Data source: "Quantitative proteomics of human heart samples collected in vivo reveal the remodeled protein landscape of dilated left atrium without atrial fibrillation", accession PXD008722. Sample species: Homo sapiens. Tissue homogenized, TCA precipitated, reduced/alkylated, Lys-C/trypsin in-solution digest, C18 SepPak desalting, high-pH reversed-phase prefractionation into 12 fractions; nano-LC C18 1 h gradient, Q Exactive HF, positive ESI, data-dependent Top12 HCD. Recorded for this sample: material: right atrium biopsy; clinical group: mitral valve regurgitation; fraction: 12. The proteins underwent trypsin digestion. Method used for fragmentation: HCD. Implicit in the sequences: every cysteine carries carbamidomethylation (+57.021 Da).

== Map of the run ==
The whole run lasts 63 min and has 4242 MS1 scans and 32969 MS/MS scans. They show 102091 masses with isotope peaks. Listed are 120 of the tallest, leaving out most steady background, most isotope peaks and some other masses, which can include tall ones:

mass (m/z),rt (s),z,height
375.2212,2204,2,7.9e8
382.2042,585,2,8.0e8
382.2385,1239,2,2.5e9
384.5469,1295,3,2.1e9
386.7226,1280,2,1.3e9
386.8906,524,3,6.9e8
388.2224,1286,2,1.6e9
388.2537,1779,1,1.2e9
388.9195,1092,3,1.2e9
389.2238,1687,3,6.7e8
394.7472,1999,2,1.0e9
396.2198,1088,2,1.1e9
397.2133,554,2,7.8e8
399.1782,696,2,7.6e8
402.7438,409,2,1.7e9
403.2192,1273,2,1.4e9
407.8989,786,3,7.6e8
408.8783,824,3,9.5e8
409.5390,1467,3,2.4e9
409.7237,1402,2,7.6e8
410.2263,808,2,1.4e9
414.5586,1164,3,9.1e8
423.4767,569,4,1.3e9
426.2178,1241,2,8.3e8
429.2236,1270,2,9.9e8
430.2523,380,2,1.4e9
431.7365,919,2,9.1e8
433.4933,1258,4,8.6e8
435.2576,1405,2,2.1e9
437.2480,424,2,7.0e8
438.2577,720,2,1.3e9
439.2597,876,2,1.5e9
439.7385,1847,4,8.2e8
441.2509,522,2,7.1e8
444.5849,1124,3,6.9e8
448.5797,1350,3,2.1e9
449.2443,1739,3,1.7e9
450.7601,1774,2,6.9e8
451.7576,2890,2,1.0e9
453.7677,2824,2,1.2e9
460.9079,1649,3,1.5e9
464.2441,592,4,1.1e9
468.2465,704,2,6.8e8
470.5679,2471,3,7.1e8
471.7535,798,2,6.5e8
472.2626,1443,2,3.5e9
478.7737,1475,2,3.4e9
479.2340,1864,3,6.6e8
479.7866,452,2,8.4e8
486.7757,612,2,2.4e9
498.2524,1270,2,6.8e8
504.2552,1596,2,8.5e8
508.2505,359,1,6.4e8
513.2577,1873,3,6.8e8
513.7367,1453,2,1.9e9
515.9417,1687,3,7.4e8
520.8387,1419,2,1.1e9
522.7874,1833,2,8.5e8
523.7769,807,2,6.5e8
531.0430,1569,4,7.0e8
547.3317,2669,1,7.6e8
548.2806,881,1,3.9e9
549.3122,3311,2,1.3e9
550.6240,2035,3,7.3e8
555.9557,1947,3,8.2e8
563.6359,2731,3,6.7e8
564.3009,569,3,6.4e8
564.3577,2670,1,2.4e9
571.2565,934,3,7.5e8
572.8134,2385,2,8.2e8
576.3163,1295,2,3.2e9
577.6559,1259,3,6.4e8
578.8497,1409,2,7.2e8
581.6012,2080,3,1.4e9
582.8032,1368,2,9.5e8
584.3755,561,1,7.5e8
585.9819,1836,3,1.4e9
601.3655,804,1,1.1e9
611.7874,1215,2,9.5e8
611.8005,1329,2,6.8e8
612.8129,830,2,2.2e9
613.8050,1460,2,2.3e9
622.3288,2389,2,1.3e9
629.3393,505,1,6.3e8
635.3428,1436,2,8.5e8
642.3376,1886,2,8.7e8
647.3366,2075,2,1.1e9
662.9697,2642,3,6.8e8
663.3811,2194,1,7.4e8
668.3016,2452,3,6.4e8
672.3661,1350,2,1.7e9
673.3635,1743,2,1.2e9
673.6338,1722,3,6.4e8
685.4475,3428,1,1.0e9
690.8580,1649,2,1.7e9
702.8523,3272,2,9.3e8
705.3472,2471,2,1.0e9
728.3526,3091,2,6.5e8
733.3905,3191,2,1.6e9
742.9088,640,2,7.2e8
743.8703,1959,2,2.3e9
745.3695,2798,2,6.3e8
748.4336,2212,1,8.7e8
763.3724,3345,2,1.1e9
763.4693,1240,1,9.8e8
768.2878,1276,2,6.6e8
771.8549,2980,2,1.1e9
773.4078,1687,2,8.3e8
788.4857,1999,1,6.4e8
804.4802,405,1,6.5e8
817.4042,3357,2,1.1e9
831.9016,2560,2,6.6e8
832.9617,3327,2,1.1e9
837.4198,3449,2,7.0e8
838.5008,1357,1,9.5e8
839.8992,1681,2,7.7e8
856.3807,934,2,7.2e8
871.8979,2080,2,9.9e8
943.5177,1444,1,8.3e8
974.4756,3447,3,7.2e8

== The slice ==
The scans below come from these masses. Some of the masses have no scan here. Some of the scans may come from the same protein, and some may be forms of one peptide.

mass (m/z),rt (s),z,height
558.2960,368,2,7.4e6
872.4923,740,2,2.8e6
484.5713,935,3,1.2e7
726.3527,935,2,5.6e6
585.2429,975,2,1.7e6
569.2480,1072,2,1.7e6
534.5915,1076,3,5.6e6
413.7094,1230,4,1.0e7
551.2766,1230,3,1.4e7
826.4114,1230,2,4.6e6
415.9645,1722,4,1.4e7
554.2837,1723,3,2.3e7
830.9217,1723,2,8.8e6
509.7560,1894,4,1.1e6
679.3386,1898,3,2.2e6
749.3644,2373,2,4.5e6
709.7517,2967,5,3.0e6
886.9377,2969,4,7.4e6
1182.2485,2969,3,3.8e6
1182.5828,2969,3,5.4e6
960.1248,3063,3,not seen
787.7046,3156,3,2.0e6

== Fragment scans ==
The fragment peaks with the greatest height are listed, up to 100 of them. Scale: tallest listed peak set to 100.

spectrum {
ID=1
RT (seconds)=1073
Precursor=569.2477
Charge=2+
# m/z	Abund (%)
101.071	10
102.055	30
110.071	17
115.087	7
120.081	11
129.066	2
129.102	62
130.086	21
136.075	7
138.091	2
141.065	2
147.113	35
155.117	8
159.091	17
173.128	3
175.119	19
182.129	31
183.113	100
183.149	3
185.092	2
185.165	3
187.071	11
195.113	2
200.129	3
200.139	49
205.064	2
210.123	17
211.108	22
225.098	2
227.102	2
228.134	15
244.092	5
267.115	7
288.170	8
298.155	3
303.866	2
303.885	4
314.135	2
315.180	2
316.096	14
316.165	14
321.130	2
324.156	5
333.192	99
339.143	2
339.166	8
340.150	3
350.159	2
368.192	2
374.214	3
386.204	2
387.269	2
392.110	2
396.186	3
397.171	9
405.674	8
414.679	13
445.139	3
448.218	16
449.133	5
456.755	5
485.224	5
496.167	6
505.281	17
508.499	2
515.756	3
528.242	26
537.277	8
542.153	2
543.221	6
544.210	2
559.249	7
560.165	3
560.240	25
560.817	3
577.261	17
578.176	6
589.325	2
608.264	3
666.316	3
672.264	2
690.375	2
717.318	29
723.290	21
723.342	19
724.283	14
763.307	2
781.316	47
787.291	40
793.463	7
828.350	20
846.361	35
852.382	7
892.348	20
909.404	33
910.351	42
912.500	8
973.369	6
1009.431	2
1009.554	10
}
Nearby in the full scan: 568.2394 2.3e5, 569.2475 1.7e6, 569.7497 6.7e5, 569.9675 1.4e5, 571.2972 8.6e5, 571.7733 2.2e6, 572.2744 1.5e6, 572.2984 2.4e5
Peptide: QVEGM(+15.99)EDWK
Reliability: confident, 99%
Competing matches: none close
From: Zinc-alpha-2-glycoprotein (AZGP1, P25311)
Assignments: 101.07 [a1] | 102.06 [E immonium] | 129.10 [y1-18] | 130.09 [y1-17] | 147.11 [y1] | 159.09 [W immonium] | 187.07 [internal EG] | 200.14 [a2] | 205.06 [internal GM(+15.99)] | 210.12 [b2-18] | 211.11 [b2-17] | 228.13 [b2] | 315.18 [y2-18] | 316.17 [y2-17] | 333.19 [y2] | 339.17 [b3-18] | 340.15 [b3-17] | 392.11 [internal M(+15.99)ED] | 396.19 [b4-18] | 397.17 [b4-17] | 448.22 [y3] | 449.13 [internal GM(+15.99)ED] | 543.22 [b5-18] | 544.21 [b5-17] | 559.25 [y4-18] | 560.24 [parent-18(2+)] | 577.26 [y4] | 672.26 [b6-18] | 717.32 [y6-64] | 763.31 [y6-18] | 781.32 [y6] | 787.29 [b7-18] | 846.36 [y7-64] | 892.35 [y7-18] | 910.35 [y7] | 973.37 [b8-18] | 1009.43 [y8]
Probable co-eluting peptide: GGLGEGEYAQR (2+), giving 175.12 [y1] | 374.21 [y3] | 537.28 [y4] | 666.32 [y5] | 723.34 [y6] | 852.38 [y7] | 909.40 [y8]

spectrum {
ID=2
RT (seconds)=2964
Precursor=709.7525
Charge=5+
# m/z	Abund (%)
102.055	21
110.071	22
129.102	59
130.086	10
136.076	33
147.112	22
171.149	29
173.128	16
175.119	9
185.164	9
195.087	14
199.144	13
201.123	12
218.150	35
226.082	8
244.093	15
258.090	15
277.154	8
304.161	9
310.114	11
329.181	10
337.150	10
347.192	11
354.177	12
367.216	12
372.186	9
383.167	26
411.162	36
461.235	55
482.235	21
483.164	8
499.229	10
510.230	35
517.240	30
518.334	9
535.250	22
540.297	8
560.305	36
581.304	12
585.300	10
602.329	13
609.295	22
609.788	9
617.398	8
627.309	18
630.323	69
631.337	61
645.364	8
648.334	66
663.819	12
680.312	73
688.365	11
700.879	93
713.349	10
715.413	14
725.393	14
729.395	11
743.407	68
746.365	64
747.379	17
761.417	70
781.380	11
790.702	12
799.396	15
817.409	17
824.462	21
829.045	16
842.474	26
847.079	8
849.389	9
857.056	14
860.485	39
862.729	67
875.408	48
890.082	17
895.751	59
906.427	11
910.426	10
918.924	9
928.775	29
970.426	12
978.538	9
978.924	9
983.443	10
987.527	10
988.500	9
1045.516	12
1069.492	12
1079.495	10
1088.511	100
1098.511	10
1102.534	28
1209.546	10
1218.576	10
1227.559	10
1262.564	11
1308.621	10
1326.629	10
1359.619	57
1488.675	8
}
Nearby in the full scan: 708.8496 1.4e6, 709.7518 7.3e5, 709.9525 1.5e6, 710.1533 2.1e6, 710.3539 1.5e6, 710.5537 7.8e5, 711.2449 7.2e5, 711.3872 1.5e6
Peptide: ENKYLIVVTDGHPLEGYKEPCGGLEDAVNEAK
Reliability: confident, 99%
Competing matches: none close
From: Collagen alpha-1(VI) chain (COL6A1, P12109)
Assignments: 102.06 [a1] | 110.07 [H immonium] | 129.10 [y1-18] | 130.09 [y1-17] | 136.08 [Y immonium] | 147.11 [y1] | 171.15 [internal VV-28] | 195.09 [internal GH] | 199.14 [internal VV] | 201.12 [y2-17] | 218.15 [y2] | 226.08 [b2-18] | 244.09 [b2] | 258.09 [internal PC] | 277.15 [internal YL] | 310.11 [internal DGH] | 329.18 [y3-18] | 347.19 [y3] | 354.18 [b3-18] | 372.19 [b3] | 411.16 [internal TDGH] | 461.24 [y4] | 517.24 [b4-18] | 518.33 [internal KYLI] | 535.25 [b4] | 560.31 [y5] | 630.32 [b5-18] | 631.34 [y6] | 648.33 [b5] | 680.31 [y13(2+)] | 688.37 [internal PLEGYK] | 743.41 [b6-18] | 746.37 [y7] | 761.42 [b6] | 790.70 [y22(3+)] | 829.05 [y23(3+)] | 842.47 [b7-18] | 860.49 [b7] | 862.73 [y24(3+)] | 875.41 [y8] | 895.75 [y25(3+)] | 918.92 [y17(2+)] | 928.78 [y26(3+)] | 983.44 [y18(2+)] | 988.50 [y9] | 1045.52 [y10] | 1088.51 [y20(2+)] | 1102.53 [y11] | 1262.56 [y12] | 1359.62 [y13]

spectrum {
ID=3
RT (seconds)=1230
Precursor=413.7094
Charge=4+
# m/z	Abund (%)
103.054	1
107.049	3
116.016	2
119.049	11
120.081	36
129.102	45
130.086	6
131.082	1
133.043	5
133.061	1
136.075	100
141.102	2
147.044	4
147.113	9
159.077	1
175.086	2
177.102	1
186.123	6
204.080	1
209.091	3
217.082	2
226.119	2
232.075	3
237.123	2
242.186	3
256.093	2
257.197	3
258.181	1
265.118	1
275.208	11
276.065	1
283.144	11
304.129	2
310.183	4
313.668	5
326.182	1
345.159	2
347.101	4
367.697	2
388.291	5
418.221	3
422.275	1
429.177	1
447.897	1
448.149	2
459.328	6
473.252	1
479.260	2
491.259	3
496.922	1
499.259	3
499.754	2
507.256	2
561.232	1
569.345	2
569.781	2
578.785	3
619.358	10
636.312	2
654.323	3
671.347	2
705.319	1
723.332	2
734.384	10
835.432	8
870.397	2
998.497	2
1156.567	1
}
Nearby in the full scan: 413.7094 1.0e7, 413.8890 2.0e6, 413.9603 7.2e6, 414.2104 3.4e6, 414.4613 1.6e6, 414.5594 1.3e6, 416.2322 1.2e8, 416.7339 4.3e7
Peptide: YFGKGTYTDCAIKK
Reliability: confident, 99%
Competing matches: none close
From: Collagen alpha-1(VI) chain (COL6A1, P12109)
Assignments: 120.08 [F immonium] | 129.10 [y1-18] | 130.09 [y1-17] | 131.08 [internal GT-28] | 133.04 [C(cam) immonium] | 136.08 [Y immonium] | 147.11 [y1] | 159.08 [internal GT] | 186.12 [internal GK] | 204.08 [internal CA-28] | 217.08 [internal TD] | 232.08 [internal CA] | 237.12 [internal TY-28] | 242.19 [internal IK] | 257.20 [y2-18] | 258.18 [y2-17] | 265.12 [internal TY] | 275.21 [y2] | 276.07 [internal DC] | 283.14 [a2] | 310.18 [y5(2+)] | 345.16 [internal CAI] | 347.10 [internal DCA] | 367.70 [y6(2+)] | 388.29 [y3] | 418.22 [y7(2+)] | 447.90 [y12(3+)] | 448.15 [internal TDCA] | 459.33 [y4] | 473.25 [internal CAIK] | 496.92 [y13(3+)] | 499.75 [y8(2+)] | 569.78 [y10-18(2+)] | 578.79 [y10(2+)] | 619.36 [y5] | 636.31 [b6-18] | 654.32 [b6] | 671.35 [y12(2+)] | 734.38 [y6] | 835.43 [y7] | 998.50 [y8] | 1156.57 [y10]

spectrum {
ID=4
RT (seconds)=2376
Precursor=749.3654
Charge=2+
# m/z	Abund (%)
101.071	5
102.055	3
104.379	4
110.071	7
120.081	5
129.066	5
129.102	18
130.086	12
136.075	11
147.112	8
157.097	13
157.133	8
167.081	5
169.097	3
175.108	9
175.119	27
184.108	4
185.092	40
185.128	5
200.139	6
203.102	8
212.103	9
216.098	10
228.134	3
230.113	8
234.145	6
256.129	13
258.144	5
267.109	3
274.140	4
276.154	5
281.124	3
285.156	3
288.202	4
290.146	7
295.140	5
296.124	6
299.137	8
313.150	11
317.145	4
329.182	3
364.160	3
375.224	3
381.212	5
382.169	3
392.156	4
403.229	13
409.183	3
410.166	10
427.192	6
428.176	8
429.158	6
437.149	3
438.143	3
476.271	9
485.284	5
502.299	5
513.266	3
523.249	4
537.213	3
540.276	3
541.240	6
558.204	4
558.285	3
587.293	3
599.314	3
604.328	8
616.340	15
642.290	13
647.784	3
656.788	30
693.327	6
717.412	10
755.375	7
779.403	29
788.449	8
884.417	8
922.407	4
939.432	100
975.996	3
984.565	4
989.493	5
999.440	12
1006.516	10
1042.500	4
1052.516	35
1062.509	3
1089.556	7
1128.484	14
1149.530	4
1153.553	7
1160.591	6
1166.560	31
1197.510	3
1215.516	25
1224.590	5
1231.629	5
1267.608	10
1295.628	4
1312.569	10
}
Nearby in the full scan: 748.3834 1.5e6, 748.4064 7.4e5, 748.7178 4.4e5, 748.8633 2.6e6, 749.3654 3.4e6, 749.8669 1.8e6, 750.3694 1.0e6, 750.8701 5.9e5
Peptide: TTAAM(+15.99)W(+31.99)ALQTVEK
Reliability: probable, 90%
Competing matches: none close
From: Transmembrane protein 205 (TMEM205, Q6UW68)
Assignments: 101.07 [Q immonium] | 102.06 [E immonium] | 129.10 [y1-18] | 130.09 [y1-17] | 147.11 [y1] | 175.11 [a2] | 185.09 [b2-18] | 203.10 [b2] | 256.13 [b3-18] | 258.14 [y2-18] | 274.14 [b3] | 276.15 [y2] | 375.22 [y3] | 476.27 [y4] | 604.33 [y5] | 717.41 [y6] | 788.45 [y7] | 989.49 [y8-17] | 1006.52 [y8] | 1089.56 [y9-64] | 1153.55 [y9] | 1160.59 [y10-64] | 1224.59 [y10] | 1231.63 [y11-64] | 1295.63 [y11]
Probable co-eluting peptide: GATTNICYNVLDR (2+), giving 129.07 [b2] | 175.12 [y1] | 230.11 [b3] | 290.15 [y2] | 403.23 [y3] | 502.30 [y4] | 558.29 [b6] | 616.34 [y5] | 779.40 [y6] | 939.43 [y7] | 1052.52 [y8] | 1166.56 [y9] | 1267.61 [y10]

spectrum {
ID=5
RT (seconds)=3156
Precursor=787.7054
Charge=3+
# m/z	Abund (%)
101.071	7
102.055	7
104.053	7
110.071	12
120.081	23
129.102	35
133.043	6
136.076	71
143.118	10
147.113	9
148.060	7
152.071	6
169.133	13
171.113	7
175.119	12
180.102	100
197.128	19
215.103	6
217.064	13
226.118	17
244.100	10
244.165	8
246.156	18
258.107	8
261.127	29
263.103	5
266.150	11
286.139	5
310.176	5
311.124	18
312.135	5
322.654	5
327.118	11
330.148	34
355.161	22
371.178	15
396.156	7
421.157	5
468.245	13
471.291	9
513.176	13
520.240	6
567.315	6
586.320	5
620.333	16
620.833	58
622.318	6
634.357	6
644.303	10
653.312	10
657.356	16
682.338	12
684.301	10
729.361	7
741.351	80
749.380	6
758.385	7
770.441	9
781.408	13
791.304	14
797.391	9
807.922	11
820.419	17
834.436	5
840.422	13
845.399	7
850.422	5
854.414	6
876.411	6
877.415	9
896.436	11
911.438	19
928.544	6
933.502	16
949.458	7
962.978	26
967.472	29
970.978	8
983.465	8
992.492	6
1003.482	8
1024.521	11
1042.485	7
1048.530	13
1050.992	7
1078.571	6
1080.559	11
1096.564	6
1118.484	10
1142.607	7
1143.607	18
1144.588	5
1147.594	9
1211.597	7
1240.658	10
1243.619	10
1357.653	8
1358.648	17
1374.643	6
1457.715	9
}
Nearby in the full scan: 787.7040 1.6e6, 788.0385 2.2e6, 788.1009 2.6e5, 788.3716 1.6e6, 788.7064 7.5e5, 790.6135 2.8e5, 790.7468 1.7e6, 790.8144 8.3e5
Peptide: LM(+15.99)CP(+15.99)QEIVDYIADKKDVYE
Reliability: likely, 75%
Competing matches: another sequence or form (unlikely, 25%)
From: Acyl carrier protein, mitochondrial (NDUFAB1, O14561), if the peptide is right
Assignments: 101.07 [Q immonium] | 102.06 [E immonium] | 104.05 [M immonium] | 133.04 [C(cam) immonium] | 136.08 [Y immonium] | 148.06 [y1] | 197.13 [b2-64] | 261.13 [b2] | 311.12 [y2] | 421.16 [b3] | 471.29 [internal KKDV] | 622.32 [y10(2+)] | 653.31 [y5] | 729.36 [y12(2+)] | 781.41 [y6] | 791.30 [b6] | 850.42 [y14(2+)] | 896.44 [y7] | 949.46 [y8-18] | 967.47 [y8] | 970.98 [y16(2+)] | 1042.49 [y17-17(2+)] | 1050.99 [y17(2+)] | 1080.56 [y9] | 1118.48 [b9] | 1243.62 [y10] | 1358.65 [y11] | 1457.72 [y12]

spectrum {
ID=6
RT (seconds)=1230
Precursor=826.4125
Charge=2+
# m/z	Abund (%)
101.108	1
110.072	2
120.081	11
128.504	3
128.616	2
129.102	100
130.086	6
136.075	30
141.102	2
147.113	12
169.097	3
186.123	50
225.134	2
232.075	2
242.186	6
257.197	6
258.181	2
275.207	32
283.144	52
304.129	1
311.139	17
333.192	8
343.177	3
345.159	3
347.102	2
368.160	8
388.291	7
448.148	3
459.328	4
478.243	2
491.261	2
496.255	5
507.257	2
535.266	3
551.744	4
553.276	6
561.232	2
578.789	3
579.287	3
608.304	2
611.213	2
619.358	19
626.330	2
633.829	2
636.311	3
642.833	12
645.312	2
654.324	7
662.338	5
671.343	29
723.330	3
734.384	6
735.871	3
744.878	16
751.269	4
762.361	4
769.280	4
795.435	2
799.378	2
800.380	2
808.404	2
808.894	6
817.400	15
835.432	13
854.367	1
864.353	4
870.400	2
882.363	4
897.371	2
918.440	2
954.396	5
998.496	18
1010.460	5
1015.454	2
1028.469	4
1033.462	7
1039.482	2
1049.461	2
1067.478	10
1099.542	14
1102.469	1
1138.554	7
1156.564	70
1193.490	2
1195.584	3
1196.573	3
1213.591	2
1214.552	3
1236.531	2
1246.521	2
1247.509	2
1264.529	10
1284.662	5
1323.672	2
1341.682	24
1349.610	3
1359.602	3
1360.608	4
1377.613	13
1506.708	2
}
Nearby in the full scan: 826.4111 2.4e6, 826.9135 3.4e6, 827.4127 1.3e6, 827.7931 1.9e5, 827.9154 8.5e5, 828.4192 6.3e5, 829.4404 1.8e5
The same neutral mass as scan 3, in a different charge state and at about the same time. Shared peaks include scan 3's y4, y5, y6, y7, y8, y10, y10(2+) and y12(2+).
Peptide: YFGKGTYTDCAIKK
Reliability: confident, 99%
Competing matches: none close
From: Collagen alpha-1(VI) chain (COL6A1, P12109)
Assignments: 101.11 [K immonium] | 120.08 [F immonium] | 129.10 [y1-18] | 130.09 [y1-17] | 136.08 [Y immonium] | 147.11 [y1] | 186.12 [internal GK] | 232.08 [internal CA] | 242.19 [internal IK] | 257.20 [y2-18] | 258.18 [y2-17] | 275.21 [y2] | 283.14 [a2] | 311.14 [b2] | 333.19 [internal FGK] | 345.16 [internal CAI] | 347.10 [internal DCA] | 368.16 [b3] | 388.29 [y3] | 448.15 [internal TDCA] | 459.33 [y4] | 478.24 [b4-18] | 496.26 [b4] | 535.27 [b5-18] | 553.28 [b5] | 578.79 [y10(2+)] | 579.29 [y10(2+)+i] | 619.36 [y5] | 626.33 [a6] | 633.83 [y11-18(2+)] | 636.31 [b6-18] | 642.83 [y11(2+)] | 654.32 [b6] | 662.34 [y12-18(2+)] | 671.34 [y12(2+)] | 734.38 [y6] | 735.87 [y13-18(2+)] | 744.88 [y13(2+)] | 799.38 [b7-18] | 835.43 [y7] | 918.44 [b8] | 998.50 [y8] | 1015.45 [b9-18] | 1033.46 [b9] | 1099.54 [y9] | 1138.55 [y10-18] | 1156.56 [y10] | 1193.49 [b10] | 1236.53 [a11] | 1246.52 [b11-18] | 1247.51 [b11-17] | 1264.53 [b11] | 1284.66 [y11] | 1323.67 [y12-18] | 1341.68 [y12] | 1349.61 [a12] | 1359.60 [b12-18] | 1360.61 [b12-18+i] | 1377.61 [b12]

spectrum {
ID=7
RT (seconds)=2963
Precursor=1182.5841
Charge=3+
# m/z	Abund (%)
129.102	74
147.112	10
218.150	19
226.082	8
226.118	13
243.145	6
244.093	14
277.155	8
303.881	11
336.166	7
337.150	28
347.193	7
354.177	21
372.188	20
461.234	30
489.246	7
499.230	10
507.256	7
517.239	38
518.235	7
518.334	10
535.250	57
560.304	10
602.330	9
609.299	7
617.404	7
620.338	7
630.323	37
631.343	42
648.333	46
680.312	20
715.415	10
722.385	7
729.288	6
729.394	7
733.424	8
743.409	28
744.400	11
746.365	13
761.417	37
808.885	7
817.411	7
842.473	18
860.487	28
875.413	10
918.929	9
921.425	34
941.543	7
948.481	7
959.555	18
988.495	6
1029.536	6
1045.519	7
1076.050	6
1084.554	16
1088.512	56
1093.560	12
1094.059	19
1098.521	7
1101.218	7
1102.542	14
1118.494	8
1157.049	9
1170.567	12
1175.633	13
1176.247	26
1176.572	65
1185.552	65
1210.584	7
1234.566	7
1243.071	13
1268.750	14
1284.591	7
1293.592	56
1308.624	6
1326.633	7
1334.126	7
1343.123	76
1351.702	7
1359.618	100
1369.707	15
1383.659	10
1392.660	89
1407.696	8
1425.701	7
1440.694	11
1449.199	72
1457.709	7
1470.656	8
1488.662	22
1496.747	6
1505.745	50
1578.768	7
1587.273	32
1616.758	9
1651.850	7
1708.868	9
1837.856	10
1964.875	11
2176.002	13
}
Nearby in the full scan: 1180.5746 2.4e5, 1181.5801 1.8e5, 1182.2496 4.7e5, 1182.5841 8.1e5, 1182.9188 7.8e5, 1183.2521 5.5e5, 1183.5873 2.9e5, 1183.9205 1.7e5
Peptide: ENKYLIVVTDGHPLEGYKEPCGGLEDAVNEAK isolated at M+1
Reliability: confident, 99%
Competing matches: none close
From: Collagen alpha-1(VI) chain (COL6A1, P12109)
Assignments: 129.10 [y1-18] | 147.11 [y1] | 218.15 [y2] | 226.08 [b2-18] | 243.15 [internal NK] | 244.09 [b2] | 277.16 [internal YL] | 347.19 [y3] | 354.18 [b3-18] | 372.19 [b3] | 461.23 [y4] | 507.26 [a4] | 517.24 [b4-18] | 518.33 [internal KYLI] | 535.25 [b4] | 560.30 [y5] | 620.34 [a5] | 630.32 [b5-18] | 631.34 [y6] | 648.33 [b5] | 680.31 [y13(2+)] | 733.42 [a6] | 743.41 [b6-18] | 744.40 [b6-17] | 746.37 [y7] | 761.42 [b6] | 808.89 [y15(2+)] | 842.47 [b7-18] | 860.49 [b7] | 875.41 [y8] | 918.93 [y17(2+)] | 941.54 [b8-18] | 959.56 [b8] | 988.50 [y9] | 1045.52 [y10] | 1084.55 [b19-18(2+)] | 1088.51 [y20(2+)] | 1093.56 [b19(2+)] | 1094.06 [b19(2+)+i] | 1101.22 [y30(3+)] | 1102.54 [y11] | 1157.05 [y21(2+)] | 1175.63 [b10] | 1176.25 [parent-18(3+)] | 1176.57 [parent-17(3+)] | 1185.55 [y22(2+)] | 1234.57 [y23-17(2+)] | 1243.07 [y23(2+)] | 1284.59 [y24-18(2+)] | 1293.59 [y24(2+)] | 1334.13 [y25-18(2+)] | 1343.12 [y25(2+)] | 1351.70 [b12-18] | 1359.62 [y13] | 1369.71 [b12] | 1383.66 [y26-18(2+)] | 1392.66 [y26(2+)] | 1440.69 [y27-17(2+)] | 1449.20 [y27(2+)] | 1457.71 [b26(2+)] | 1470.66 [y14-18] | 1488.66 [y14] | 1496.75 [y28-18(2+)] | 1505.75 [y28(2+)] | 1578.77 [y29-17(2+)] | 1587.27 [y29(2+)] | 1616.76 [y15] | 2176.00 [y20]

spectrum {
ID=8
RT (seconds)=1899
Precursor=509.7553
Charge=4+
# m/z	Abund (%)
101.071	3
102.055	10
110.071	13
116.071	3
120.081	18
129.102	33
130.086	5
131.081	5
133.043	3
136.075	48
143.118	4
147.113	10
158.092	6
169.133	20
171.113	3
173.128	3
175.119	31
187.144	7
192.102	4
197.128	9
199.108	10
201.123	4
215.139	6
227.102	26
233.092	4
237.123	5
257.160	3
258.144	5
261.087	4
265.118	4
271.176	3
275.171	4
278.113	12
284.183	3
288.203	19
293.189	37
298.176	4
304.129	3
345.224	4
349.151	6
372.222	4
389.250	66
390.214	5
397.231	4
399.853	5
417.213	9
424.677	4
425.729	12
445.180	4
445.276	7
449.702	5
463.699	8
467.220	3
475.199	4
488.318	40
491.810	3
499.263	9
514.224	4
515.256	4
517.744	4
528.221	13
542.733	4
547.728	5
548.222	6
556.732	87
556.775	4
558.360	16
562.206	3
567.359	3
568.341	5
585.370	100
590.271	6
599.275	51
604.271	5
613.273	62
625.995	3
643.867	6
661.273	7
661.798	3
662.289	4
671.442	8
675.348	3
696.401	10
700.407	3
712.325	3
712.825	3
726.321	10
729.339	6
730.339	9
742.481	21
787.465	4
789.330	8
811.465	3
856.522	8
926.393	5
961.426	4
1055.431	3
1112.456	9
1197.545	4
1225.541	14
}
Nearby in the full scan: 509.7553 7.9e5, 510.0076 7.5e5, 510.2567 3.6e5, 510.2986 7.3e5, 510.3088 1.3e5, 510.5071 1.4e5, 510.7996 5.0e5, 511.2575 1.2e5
Peptide: YTCHVQHEGLPEPVTLR
Reliability: confident, 99%
Competing matches: none close
From: HLA class I histocompatibility antigen, alpha chain E (HLA-E, P13747)
Assignments: 101.07 [Q immonium] | 102.06 [E immonium] | 110.07 [H immonium] | 133.04 [C(cam) immonium] | 136.08 [Y immonium] | 143.12 [internal GL-28] | 158.09 [y1-17] | 169.13 [internal PV-28] | 171.11 [internal GL] | 173.13 [internal VT-28] | 175.12 [y1] | 187.14 [internal TL-28] | 197.13 [internal PV] | 199.11 [internal PE-28] | 201.12 [internal VT] | 215.14 [internal TL] | 227.10 [internal PE] | 237.12 [a2] | 265.12 [b2] | 271.18 [y2-17] | 284.18 [y5-18(2+)] | 288.20 [y2] | 293.19 [y5(2+)] | 298.18 [internal PVT] | 372.22 [y3-17] | 389.25 [y3] | 397.23 [y7-18(2+)] | 463.70 [b7(2+)] | 488.32 [y4] | 528.22 [b8(2+)] | 547.73 [b9-18(2+)] | 548.22 [b9-17(2+)] | 556.73 [b9(2+)] | 562.21 [b4] | 567.36 [y5-18] | 568.34 [y5-17] | 585.37 [y5] | 604.27 [b10-18(2+)] | 613.27 [b10(2+)] | 661.27 [b5] | 661.80 [b11(2+)] | 696.40 [y6-18] | 726.32 [b12(2+)] | 789.33 [b6] | 811.47 [y7] | 926.39 [b7] | 1055.43 [b8] | 1112.46 [b9] | 1197.55 [a10] | 1225.54 [b10]
Probable co-eluting peptide: YNALLAVQK (2+), giving 147.11 [y1] | 275.17 [y2] | 278.11 [b2] | 349.15 [b3] | 445.28 [y4] | 558.36 [y5] | 671.44 [y6] | 742.48 [y7] | 856.52 [y8]

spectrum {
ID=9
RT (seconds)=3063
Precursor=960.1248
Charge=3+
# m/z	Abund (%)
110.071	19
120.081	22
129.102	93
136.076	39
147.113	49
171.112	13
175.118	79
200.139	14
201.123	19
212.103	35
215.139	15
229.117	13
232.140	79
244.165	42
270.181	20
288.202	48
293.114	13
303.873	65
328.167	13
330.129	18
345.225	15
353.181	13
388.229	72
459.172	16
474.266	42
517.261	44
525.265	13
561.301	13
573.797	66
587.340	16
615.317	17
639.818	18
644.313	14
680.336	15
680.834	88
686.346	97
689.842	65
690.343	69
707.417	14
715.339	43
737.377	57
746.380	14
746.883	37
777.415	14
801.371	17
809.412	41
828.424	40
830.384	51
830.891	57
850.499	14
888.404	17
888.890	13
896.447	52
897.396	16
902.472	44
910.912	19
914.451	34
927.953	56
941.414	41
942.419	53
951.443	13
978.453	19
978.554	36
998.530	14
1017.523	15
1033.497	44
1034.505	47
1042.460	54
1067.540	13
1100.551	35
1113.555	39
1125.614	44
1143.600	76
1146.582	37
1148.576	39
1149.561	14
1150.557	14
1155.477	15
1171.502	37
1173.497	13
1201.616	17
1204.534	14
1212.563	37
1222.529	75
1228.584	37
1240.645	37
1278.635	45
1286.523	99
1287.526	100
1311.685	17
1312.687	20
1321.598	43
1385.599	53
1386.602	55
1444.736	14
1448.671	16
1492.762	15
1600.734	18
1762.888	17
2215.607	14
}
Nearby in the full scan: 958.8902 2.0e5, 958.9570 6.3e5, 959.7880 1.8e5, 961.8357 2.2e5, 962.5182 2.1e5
Peptide: KHAHLTDTEIMTLVDETNM(+15.99)YEGVGR isolated at M+2
Reliability: confident, 99%
Competing matches: none close
From: Prefoldin subunit 1 (PFDN1, O60925)
Assignments: 110.07 [H immonium] | 136.08 [Y immonium] | 175.12 [y1] | 229.12 [b4-17(2+)] | 232.14 [y2] | 388.23 [y4] | 517.26 [b9(2+)] | 573.80 [b10(2+)] | 587.34 [b5] | 680.34 [y6] | 680.83 [b12-18(2+)] | 689.84 [b12(2+)] | 690.34 [b12(2+)+i] | 737.38 [b13-18(2+)] | 746.38 [b13(2+)] | 746.88 [b13(2+)+i] | 941.41 [y8] | 942.42 [y8+i] | 1033.50 [b9] | 1034.51 [b9+i] | 1042.46 [y9] | 1146.58 [b10] | 1171.50 [y10] | 1222.53 [y11-64] | 1286.52 [y11] | 1287.53 [y11+i] | 1321.60 [y12-64] | 1385.60 [y12] | 1386.60 [y12+i]

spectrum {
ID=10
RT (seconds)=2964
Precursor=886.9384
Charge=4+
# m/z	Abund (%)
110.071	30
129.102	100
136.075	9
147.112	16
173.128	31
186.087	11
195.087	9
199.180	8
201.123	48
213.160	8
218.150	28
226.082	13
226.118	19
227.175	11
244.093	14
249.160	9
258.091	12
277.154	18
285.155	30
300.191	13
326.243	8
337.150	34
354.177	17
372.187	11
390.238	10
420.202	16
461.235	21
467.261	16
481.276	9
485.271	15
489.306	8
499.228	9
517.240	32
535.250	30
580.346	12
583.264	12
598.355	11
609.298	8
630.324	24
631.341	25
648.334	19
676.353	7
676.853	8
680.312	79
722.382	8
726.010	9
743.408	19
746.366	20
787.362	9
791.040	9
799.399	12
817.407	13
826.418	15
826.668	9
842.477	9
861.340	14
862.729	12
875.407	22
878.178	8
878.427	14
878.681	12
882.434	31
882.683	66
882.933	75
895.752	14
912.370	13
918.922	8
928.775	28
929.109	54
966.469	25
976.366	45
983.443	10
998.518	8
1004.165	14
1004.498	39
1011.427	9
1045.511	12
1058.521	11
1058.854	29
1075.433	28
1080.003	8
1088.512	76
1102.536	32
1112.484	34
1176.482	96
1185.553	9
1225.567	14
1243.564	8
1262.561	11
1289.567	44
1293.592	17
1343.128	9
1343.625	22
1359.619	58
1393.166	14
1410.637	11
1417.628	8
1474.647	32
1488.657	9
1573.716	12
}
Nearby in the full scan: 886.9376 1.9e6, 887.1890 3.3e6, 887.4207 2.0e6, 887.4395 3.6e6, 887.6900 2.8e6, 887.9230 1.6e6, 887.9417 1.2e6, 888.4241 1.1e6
Same neutral mass as scan 2, in a different charge state and at about the same time. Shared peaks include scan 2's y13, y13(2+), y17(2+), y18(2+), y20(2+), y24(3+), y25(3+) and y26(3+).
Peptide: ENKYLIVVTDGHPLEGYKEPCGGLEDAVNEAK
Reliability: confident, 99%
Competing matches: none close
From: Collagen alpha-1(VI) chain (COL6A1, P12109)
Assignments: 110.07 [H immonium] | 129.10 [y1-18] | 136.08 [Y immonium] | 147.11 [y1] | 195.09 [internal GH] | 199.18 [internal LI-28] | 201.12 [y2-17] | 213.16 [internal IV] | 218.15 [y2] | 226.08 [b2-18] | 227.18 [internal LI] | 244.09 [b2] | 249.16 [internal YL-28] | 258.09 [internal PC] | 277.15 [internal YL] | 285.16 [internal AVN] | 326.24 [internal LIV] | 354.18 [b3-18] | 372.19 [b3] | 390.24 [internal YLI] | 461.24 [y4] | 489.31 [internal YLIV] | 517.24 [b4-18] | 535.25 [b4] | 630.32 [b5-18] | 631.34 [y6] | 648.33 [b5] | 676.35 [b12-18(2+)] | 676.85 [b12-18(2+)+i] | 680.31 [y13(2+)] | 726.01 [y20(3+)] | 743.41 [b6-18] | 746.37 [y7] | 842.48 [b7-18] | 862.73 [y24(3+)] | 875.41 [y8] | 882.43 [parent-18(4+)] | 882.68 [parent-17(4+)] | 882.93 [parent-17(4+)+i] | 895.75 [y25(3+)] | 918.92 [y17(2+)] | 928.78 [y26(3+)] | 929.11 [y26(3+)+i] | 966.47 [y27(3+)] | 983.44 [y18(2+)] | 1004.17 [y28(3+)] | 1004.50 [y28(3+)+i] | 1045.51 [y10] | 1058.52 [y29(3+)] | 1058.85 [y29(3+)+i] | 1080.00 [y20-17(2+)] | 1088.51 [y20(2+)] | 1102.54 [y11] | 1185.55 [y22(2+)] | 1262.56 [y12] | 1293.59 [y24(2+)] | 1343.13 [y25(2+)] | 1343.63 [y25(2+)+i] | 1359.62 [y13] | 1488.66 [y14]
Probable co-eluting peptide: TVVGQITVDM(+15.99)MYGGMR (2+), giving 300.19 [b3] | 420.20 [y4] | 485.27 [b5] | 583.26 [y5] | 598.36 [b6] | 861.34 [y7] | 976.37 [y8] | 1075.43 [y9] | 1176.48 [y10] | 1289.57 [y11] | 1417.63 [y12] | 1474.65 [y13] | 1573.72 [y14]

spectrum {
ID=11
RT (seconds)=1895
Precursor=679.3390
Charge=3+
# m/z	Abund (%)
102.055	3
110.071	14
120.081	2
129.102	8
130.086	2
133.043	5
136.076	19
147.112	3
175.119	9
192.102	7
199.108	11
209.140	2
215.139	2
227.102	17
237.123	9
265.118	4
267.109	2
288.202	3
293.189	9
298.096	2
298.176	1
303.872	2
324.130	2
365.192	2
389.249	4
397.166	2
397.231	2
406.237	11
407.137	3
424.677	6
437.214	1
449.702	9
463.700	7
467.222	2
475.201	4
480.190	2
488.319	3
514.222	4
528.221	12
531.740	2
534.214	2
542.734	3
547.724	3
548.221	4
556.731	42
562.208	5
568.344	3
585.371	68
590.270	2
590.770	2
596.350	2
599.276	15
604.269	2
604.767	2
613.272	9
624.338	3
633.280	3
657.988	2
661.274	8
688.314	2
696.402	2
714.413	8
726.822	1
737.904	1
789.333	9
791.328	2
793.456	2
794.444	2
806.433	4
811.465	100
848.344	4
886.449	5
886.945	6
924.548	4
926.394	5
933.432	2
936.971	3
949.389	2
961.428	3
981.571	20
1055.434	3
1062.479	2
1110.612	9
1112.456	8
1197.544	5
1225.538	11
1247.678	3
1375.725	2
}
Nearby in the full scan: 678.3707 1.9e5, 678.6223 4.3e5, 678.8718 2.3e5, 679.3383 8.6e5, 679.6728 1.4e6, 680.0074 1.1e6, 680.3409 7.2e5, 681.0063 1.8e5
The same neutral mass as scan 8, in a different charge state and at about the same time. The peaks in common include that scan's b10(2+), y1, y2, y3, y4, y5, y5(2+) and y7.
Peptide: YTCHVQHEGLPEPVTLR
Reliability: confident, 99%
Competing matches: none close
From: HLA class I histocompatibility antigen, alpha chain E (HLA-E, P13747)
Assignments: 102.06 [E immonium] | 110.07 [H immonium] | 133.04 [C(cam) immonium] | 136.08 [Y immonium] | 175.12 [y1] | 199.11 [internal PE-28] | 215.14 [internal TL] | 227.10 [internal PE] | 237.12 [a2] | 265.12 [b2] | 267.11 [internal HE] | 288.20 [y2] | 293.19 [y5(2+)] | 298.10 [internal CH] | 298.18 [internal PVT] | 324.13 [internal HEG] | 365.19 [internal HVQ] | 389.25 [y3] | 397.17 [internal CHV] | 397.23 [y7-18(2+)] | 406.24 [y7(2+)] | 407.14 [b3-18] | 437.21 [internal HEGL] | 463.70 [b7(2+)] | 488.32 [y4] | 528.22 [b8(2+)] | 534.21 [a4] | 547.72 [b9-18(2+)] | 548.22 [b9-17(2+)] | 556.73 [b9(2+)] | 562.21 [b4] | 568.34 [y5-17] | 585.37 [y5] | 604.27 [b10-18(2+)] | 604.77 [b10-18(2+)+i] | 613.27 [b10(2+)] | 624.34 [y11(2+)] | 633.28 [a5] | 661.27 [b5] | 696.40 [y6-18] | 714.41 [y6] | 737.90 [y13(2+)] | 789.33 [b6] | 793.46 [y7-18] | 794.44 [y7-17] | 806.43 [y14(2+)] | 811.47 [y7] | 886.45 [y15(2+)] | 886.95 [y15(2+)+i] | 924.55 [y8] | 926.39 [b7] | 936.97 [y16(2+)] | 981.57 [y9] | 1055.43 [b8] | 1110.61 [y10] | 1112.46 [b9] | 1197.54 [a10] | 1225.54 [b10] | 1247.68 [y11] | 1375.73 [y12]

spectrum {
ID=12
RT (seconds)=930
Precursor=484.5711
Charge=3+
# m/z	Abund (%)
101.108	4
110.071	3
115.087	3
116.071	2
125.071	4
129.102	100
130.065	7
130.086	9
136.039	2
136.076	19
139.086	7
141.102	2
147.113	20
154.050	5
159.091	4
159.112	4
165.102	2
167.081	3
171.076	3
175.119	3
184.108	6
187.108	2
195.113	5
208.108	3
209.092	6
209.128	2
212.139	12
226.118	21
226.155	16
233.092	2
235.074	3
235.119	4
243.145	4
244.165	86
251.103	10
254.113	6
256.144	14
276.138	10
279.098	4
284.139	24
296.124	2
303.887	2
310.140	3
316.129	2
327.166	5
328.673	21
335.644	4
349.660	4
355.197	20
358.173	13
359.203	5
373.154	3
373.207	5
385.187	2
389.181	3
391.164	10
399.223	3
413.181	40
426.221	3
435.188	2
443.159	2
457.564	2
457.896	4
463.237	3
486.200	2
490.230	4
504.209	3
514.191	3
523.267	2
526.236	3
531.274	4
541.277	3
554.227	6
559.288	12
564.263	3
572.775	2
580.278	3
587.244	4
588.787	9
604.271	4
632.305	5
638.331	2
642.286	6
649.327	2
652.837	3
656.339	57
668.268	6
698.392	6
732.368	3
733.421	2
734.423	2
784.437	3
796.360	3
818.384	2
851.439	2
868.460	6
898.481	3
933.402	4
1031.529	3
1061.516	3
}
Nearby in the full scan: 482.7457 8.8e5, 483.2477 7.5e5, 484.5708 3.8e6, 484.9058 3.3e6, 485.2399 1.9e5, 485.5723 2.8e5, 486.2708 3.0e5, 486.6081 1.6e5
Peptide: M(+15.99)KN(+0.98)YNKPWEPK
Reliability: confident, 99%
Competing matches: none close
From: ATP synthase F(0) complex subunit 8 (MT-ATP8, P03928)
Assignments: 101.11 [K immonium] | 129.10 [y1-18] | 130.09 [y1-17] | 136.08 [Y immonium] | 147.11 [y1] | 159.09 [W immonium] | 187.11 [y3(2+)] | 212.14 [b2-64] | 226.16 [y2-18] | 243.15 [internal NK] | 244.17 [y2] | 251.10 [internal N(+0.98)Y-28] | 256.14 [internal PW-28] | 276.14 [b2] | 279.10 [internal N(+0.98)Y] | 284.14 [internal PW] | 316.13 [internal WE] | 327.17 [b3-64] | 328.67 [y5(2+)] | 355.20 [y3-18] | 373.15 [b3-18] | 373.21 [y3] | 391.16 [b3] | 413.18 [internal PWE] | 463.24 [parent-64(3+)] | 490.23 [b4-64] | 526.24 [a4] | 531.27 [y8(2+)] | 541.28 [y4-18] | 554.23 [b4] | 559.29 [y4] | 580.28 [y9-17(2+)] | 588.79 [y9(2+)] | 604.27 [b5-64] | 638.33 [y5-18] | 652.84 [y10(2+)] | 656.34 [y5] | 668.27 [b5] | 732.37 [b6-64] | 784.44 [y6] | 796.36 [b6] | 898.48 [y7]

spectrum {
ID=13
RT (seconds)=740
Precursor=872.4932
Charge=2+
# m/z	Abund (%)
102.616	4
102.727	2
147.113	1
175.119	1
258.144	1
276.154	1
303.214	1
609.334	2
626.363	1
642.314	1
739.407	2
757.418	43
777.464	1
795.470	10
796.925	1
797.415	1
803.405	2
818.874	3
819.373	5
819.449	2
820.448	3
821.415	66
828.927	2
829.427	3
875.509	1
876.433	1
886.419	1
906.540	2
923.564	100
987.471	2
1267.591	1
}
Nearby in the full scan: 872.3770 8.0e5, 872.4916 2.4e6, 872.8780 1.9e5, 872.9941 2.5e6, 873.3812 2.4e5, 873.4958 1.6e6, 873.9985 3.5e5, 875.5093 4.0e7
Peptide: none found

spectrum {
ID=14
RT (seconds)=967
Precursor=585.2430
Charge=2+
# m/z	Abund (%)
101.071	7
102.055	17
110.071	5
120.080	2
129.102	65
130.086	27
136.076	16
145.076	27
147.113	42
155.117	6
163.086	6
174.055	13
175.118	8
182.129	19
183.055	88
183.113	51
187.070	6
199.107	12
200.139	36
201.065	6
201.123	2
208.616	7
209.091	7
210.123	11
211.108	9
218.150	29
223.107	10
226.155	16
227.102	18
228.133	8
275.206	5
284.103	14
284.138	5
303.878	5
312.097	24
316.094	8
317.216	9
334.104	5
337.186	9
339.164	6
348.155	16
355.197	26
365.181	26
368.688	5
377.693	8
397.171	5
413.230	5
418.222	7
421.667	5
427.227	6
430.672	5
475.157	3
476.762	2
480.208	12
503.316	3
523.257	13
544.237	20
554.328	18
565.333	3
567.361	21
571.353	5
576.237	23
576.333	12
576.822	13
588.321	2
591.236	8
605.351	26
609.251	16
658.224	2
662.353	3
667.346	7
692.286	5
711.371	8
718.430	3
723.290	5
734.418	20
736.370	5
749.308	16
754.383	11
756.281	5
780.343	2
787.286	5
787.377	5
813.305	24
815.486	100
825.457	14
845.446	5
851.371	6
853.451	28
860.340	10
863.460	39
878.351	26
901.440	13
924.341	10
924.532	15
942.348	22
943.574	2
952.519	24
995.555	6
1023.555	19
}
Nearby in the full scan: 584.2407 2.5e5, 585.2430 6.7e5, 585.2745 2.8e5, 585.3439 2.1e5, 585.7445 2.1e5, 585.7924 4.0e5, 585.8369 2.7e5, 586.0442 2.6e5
Relative to scan 1, this peptide measures about 31.99 Da heavier. The peaks in common include that scan's b2 and y1. Shifted by that mass: that scan's y2 to 365.18, y3 to 480.21, y4 to 609.25, y6 to 813.31, y7 to 942.35.
Peptide: QVEGM(+15.99)EDW(+31.99)K
Reliability: probable, 90%
Competing matches: none close
From: Zinc-alpha-2-glycoprotein (AZGP1, P25311)
Assignments: 101.07 [a1] | 102.06 [E immonium] | 129.10 [y1-18] | 130.09 [y1-17] | 147.11 [y1] | 200.14 [a2] | 210.12 [b2-18] | 211.11 [b2-17] | 228.13 [b2] | 316.09 [internal EGM(+15.99)-18] | 334.10 [internal EGM(+15.99)] | 339.16 [b3-18] | 348.16 [y2-17] | 365.18 [y2] | 397.17 [b4-17] | 480.21 [y3] | 576.24 [parent-18(2+)] | 591.24 [y4-18] | 609.25 [y4] | 692.29 [y5-64] | 749.31 [y6-64] | 756.28 [y5] | 787.29 [b7-18] | 813.31 [y6] | 878.35 [y7-64] | 924.34 [y7-18] | 942.35 [y7]

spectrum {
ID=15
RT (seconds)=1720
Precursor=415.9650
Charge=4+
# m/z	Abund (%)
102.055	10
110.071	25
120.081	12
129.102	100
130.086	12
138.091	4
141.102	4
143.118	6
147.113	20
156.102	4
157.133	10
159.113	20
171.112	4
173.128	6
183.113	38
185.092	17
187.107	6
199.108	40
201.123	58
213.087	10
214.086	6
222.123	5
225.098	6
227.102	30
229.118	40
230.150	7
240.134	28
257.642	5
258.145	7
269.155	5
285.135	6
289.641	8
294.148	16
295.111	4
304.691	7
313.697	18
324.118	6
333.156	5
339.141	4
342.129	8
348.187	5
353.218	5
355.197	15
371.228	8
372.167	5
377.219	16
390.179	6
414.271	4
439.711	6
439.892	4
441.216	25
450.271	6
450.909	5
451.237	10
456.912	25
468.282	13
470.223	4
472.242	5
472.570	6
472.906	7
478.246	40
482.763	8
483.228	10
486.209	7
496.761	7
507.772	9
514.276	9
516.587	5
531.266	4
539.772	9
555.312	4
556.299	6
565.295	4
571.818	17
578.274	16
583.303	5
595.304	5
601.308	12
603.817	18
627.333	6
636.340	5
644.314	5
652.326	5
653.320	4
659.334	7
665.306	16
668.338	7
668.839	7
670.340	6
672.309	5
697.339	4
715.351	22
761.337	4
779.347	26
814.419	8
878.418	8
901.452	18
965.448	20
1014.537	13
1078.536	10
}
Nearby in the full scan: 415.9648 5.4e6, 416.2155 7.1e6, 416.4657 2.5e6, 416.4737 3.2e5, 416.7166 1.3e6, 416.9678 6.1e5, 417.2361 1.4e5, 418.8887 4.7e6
Peptide: IDPEKLSVNSHFM(+15.99)K
Reliability: confident, 99%
Competing matches: none close
From: Acyl carrier protein, mitochondrial (NDUFAB1, O14561)
Assignments: 102.06 [E immonium] | 110.07 [H immonium] | 120.08 [F immonium] | 129.10 [y1-18] | 130.09 [y1-17] | 147.11 [y1] | 201.12 [a2] | 229.12 [b2] | 230.15 [y2-64] | 257.64 [y4-64(2+)] | 289.64 [y4(2+)] | 294.15 [y2] | 324.12 [internal DPE-18] | 333.16 [y5(2+)] | 339.14 [internal NSH] | 342.13 [internal DPE] | 353.22 [internal EKL-18] | 355.20 [internal PEK] | 371.23 [internal EKL] | 372.17 [internal SHF] | 377.22 [y3-64] | 390.18 [y6(2+)] | 439.71 [y7(2+)] | 441.22 [y3] | 468.28 [internal PEKL] | 470.22 [internal DPEK] | 478.25 [y12(3+)] | 483.23 [y8(2+)] | 486.21 [internal NSHF] | 507.77 [y9-64(2+)] | 514.28 [y4-64] | 516.59 [y13(3+)] | 539.77 [y9(2+)] | 555.31 [a5] | 565.30 [b5-18] | 571.82 [y10-64(2+)] | 578.27 [y4] | 583.30 [b5] | 595.30 [y10-17(2+)] | 601.31 [y5-64] | 603.82 [y10(2+)] | 636.34 [y11-64(2+)] | 659.33 [y11-18(2+)] | 665.31 [y5] | 668.34 [y11(2+)] | 668.84 [y11(2+)+i] | 715.35 [y6-64] | 761.34 [y6-18] | 779.35 [y6] | 814.42 [y7-64] | 878.42 [y7] | 901.45 [y8-64] | 965.45 [y8] | 1014.54 [y9-64] | 1078.54 [y9]

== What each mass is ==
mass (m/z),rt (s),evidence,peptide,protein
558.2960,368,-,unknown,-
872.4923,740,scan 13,unknown,-
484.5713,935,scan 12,M(+15.99)KN(+0.98)YNKPWEPK,MT-ATP8
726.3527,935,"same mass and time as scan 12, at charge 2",M(+15.99)KN(+0.98)YNKPWEPK,MT-ATP8
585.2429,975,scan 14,QVEGM(+15.99)EDW(+31.99)K,AZGP1
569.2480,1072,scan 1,QVEGM(+15.99)EDWK,AZGP1
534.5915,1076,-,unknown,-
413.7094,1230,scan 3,YFGKGTYTDCAIKK,COL6A1
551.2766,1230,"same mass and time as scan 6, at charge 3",YFGKGTYTDCAIKK,COL6A1
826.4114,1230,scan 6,YFGKGTYTDCAIKK,COL6A1
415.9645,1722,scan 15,IDPEKLSVNSHFM(+15.99)K,NDUFAB1
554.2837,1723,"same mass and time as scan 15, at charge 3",IDPEKLSVNSHFM(+15.99)K,NDUFAB1
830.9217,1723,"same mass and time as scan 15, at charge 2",IDPEKLSVNSHFM(+15.99)K,NDUFAB1
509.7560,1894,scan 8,YTCHVQHEGLPEPVTLR,HLA-E
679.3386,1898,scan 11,YTCHVQHEGLPEPVTLR,HLA-E
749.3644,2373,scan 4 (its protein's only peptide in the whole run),TTAAM(+15.99)W(+31.99)ALQTVEK,TMEM205 (rests on one peptide)
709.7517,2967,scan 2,ENKYLIVVTDGHPLEGYKEPCGGLEDAVNEAK,COL6A1
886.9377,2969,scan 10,ENKYLIVVTDGHPLEGYKEPCGGLEDAVNEAK,COL6A1
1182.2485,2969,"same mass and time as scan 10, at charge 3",ENKYLIVVTDGHPLEGYKEPCGGLEDAVNEAK,COL6A1
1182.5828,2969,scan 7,ENKYLIVVTDGHPLEGYKEPCGGLEDAVNEAK isolated at M+1,COL6A1
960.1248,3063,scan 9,KHAHLTDTEIMTLVDETNM(+15.99)YEGVGR isolated at M+2,PFDN1
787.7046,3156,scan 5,LM(+15.99)CP(+15.99)QEIVDYIADKKDVYE (uncertain),"NDUFAB1, if the peptide is right"

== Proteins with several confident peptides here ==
- Scans 2, 3, 6, 7 and 10: 2 peptides of Collagen alpha-1(VI) chain (COL6A1, P12109). These scans cover residues 122-135 and 149-180 of its 1028 residues.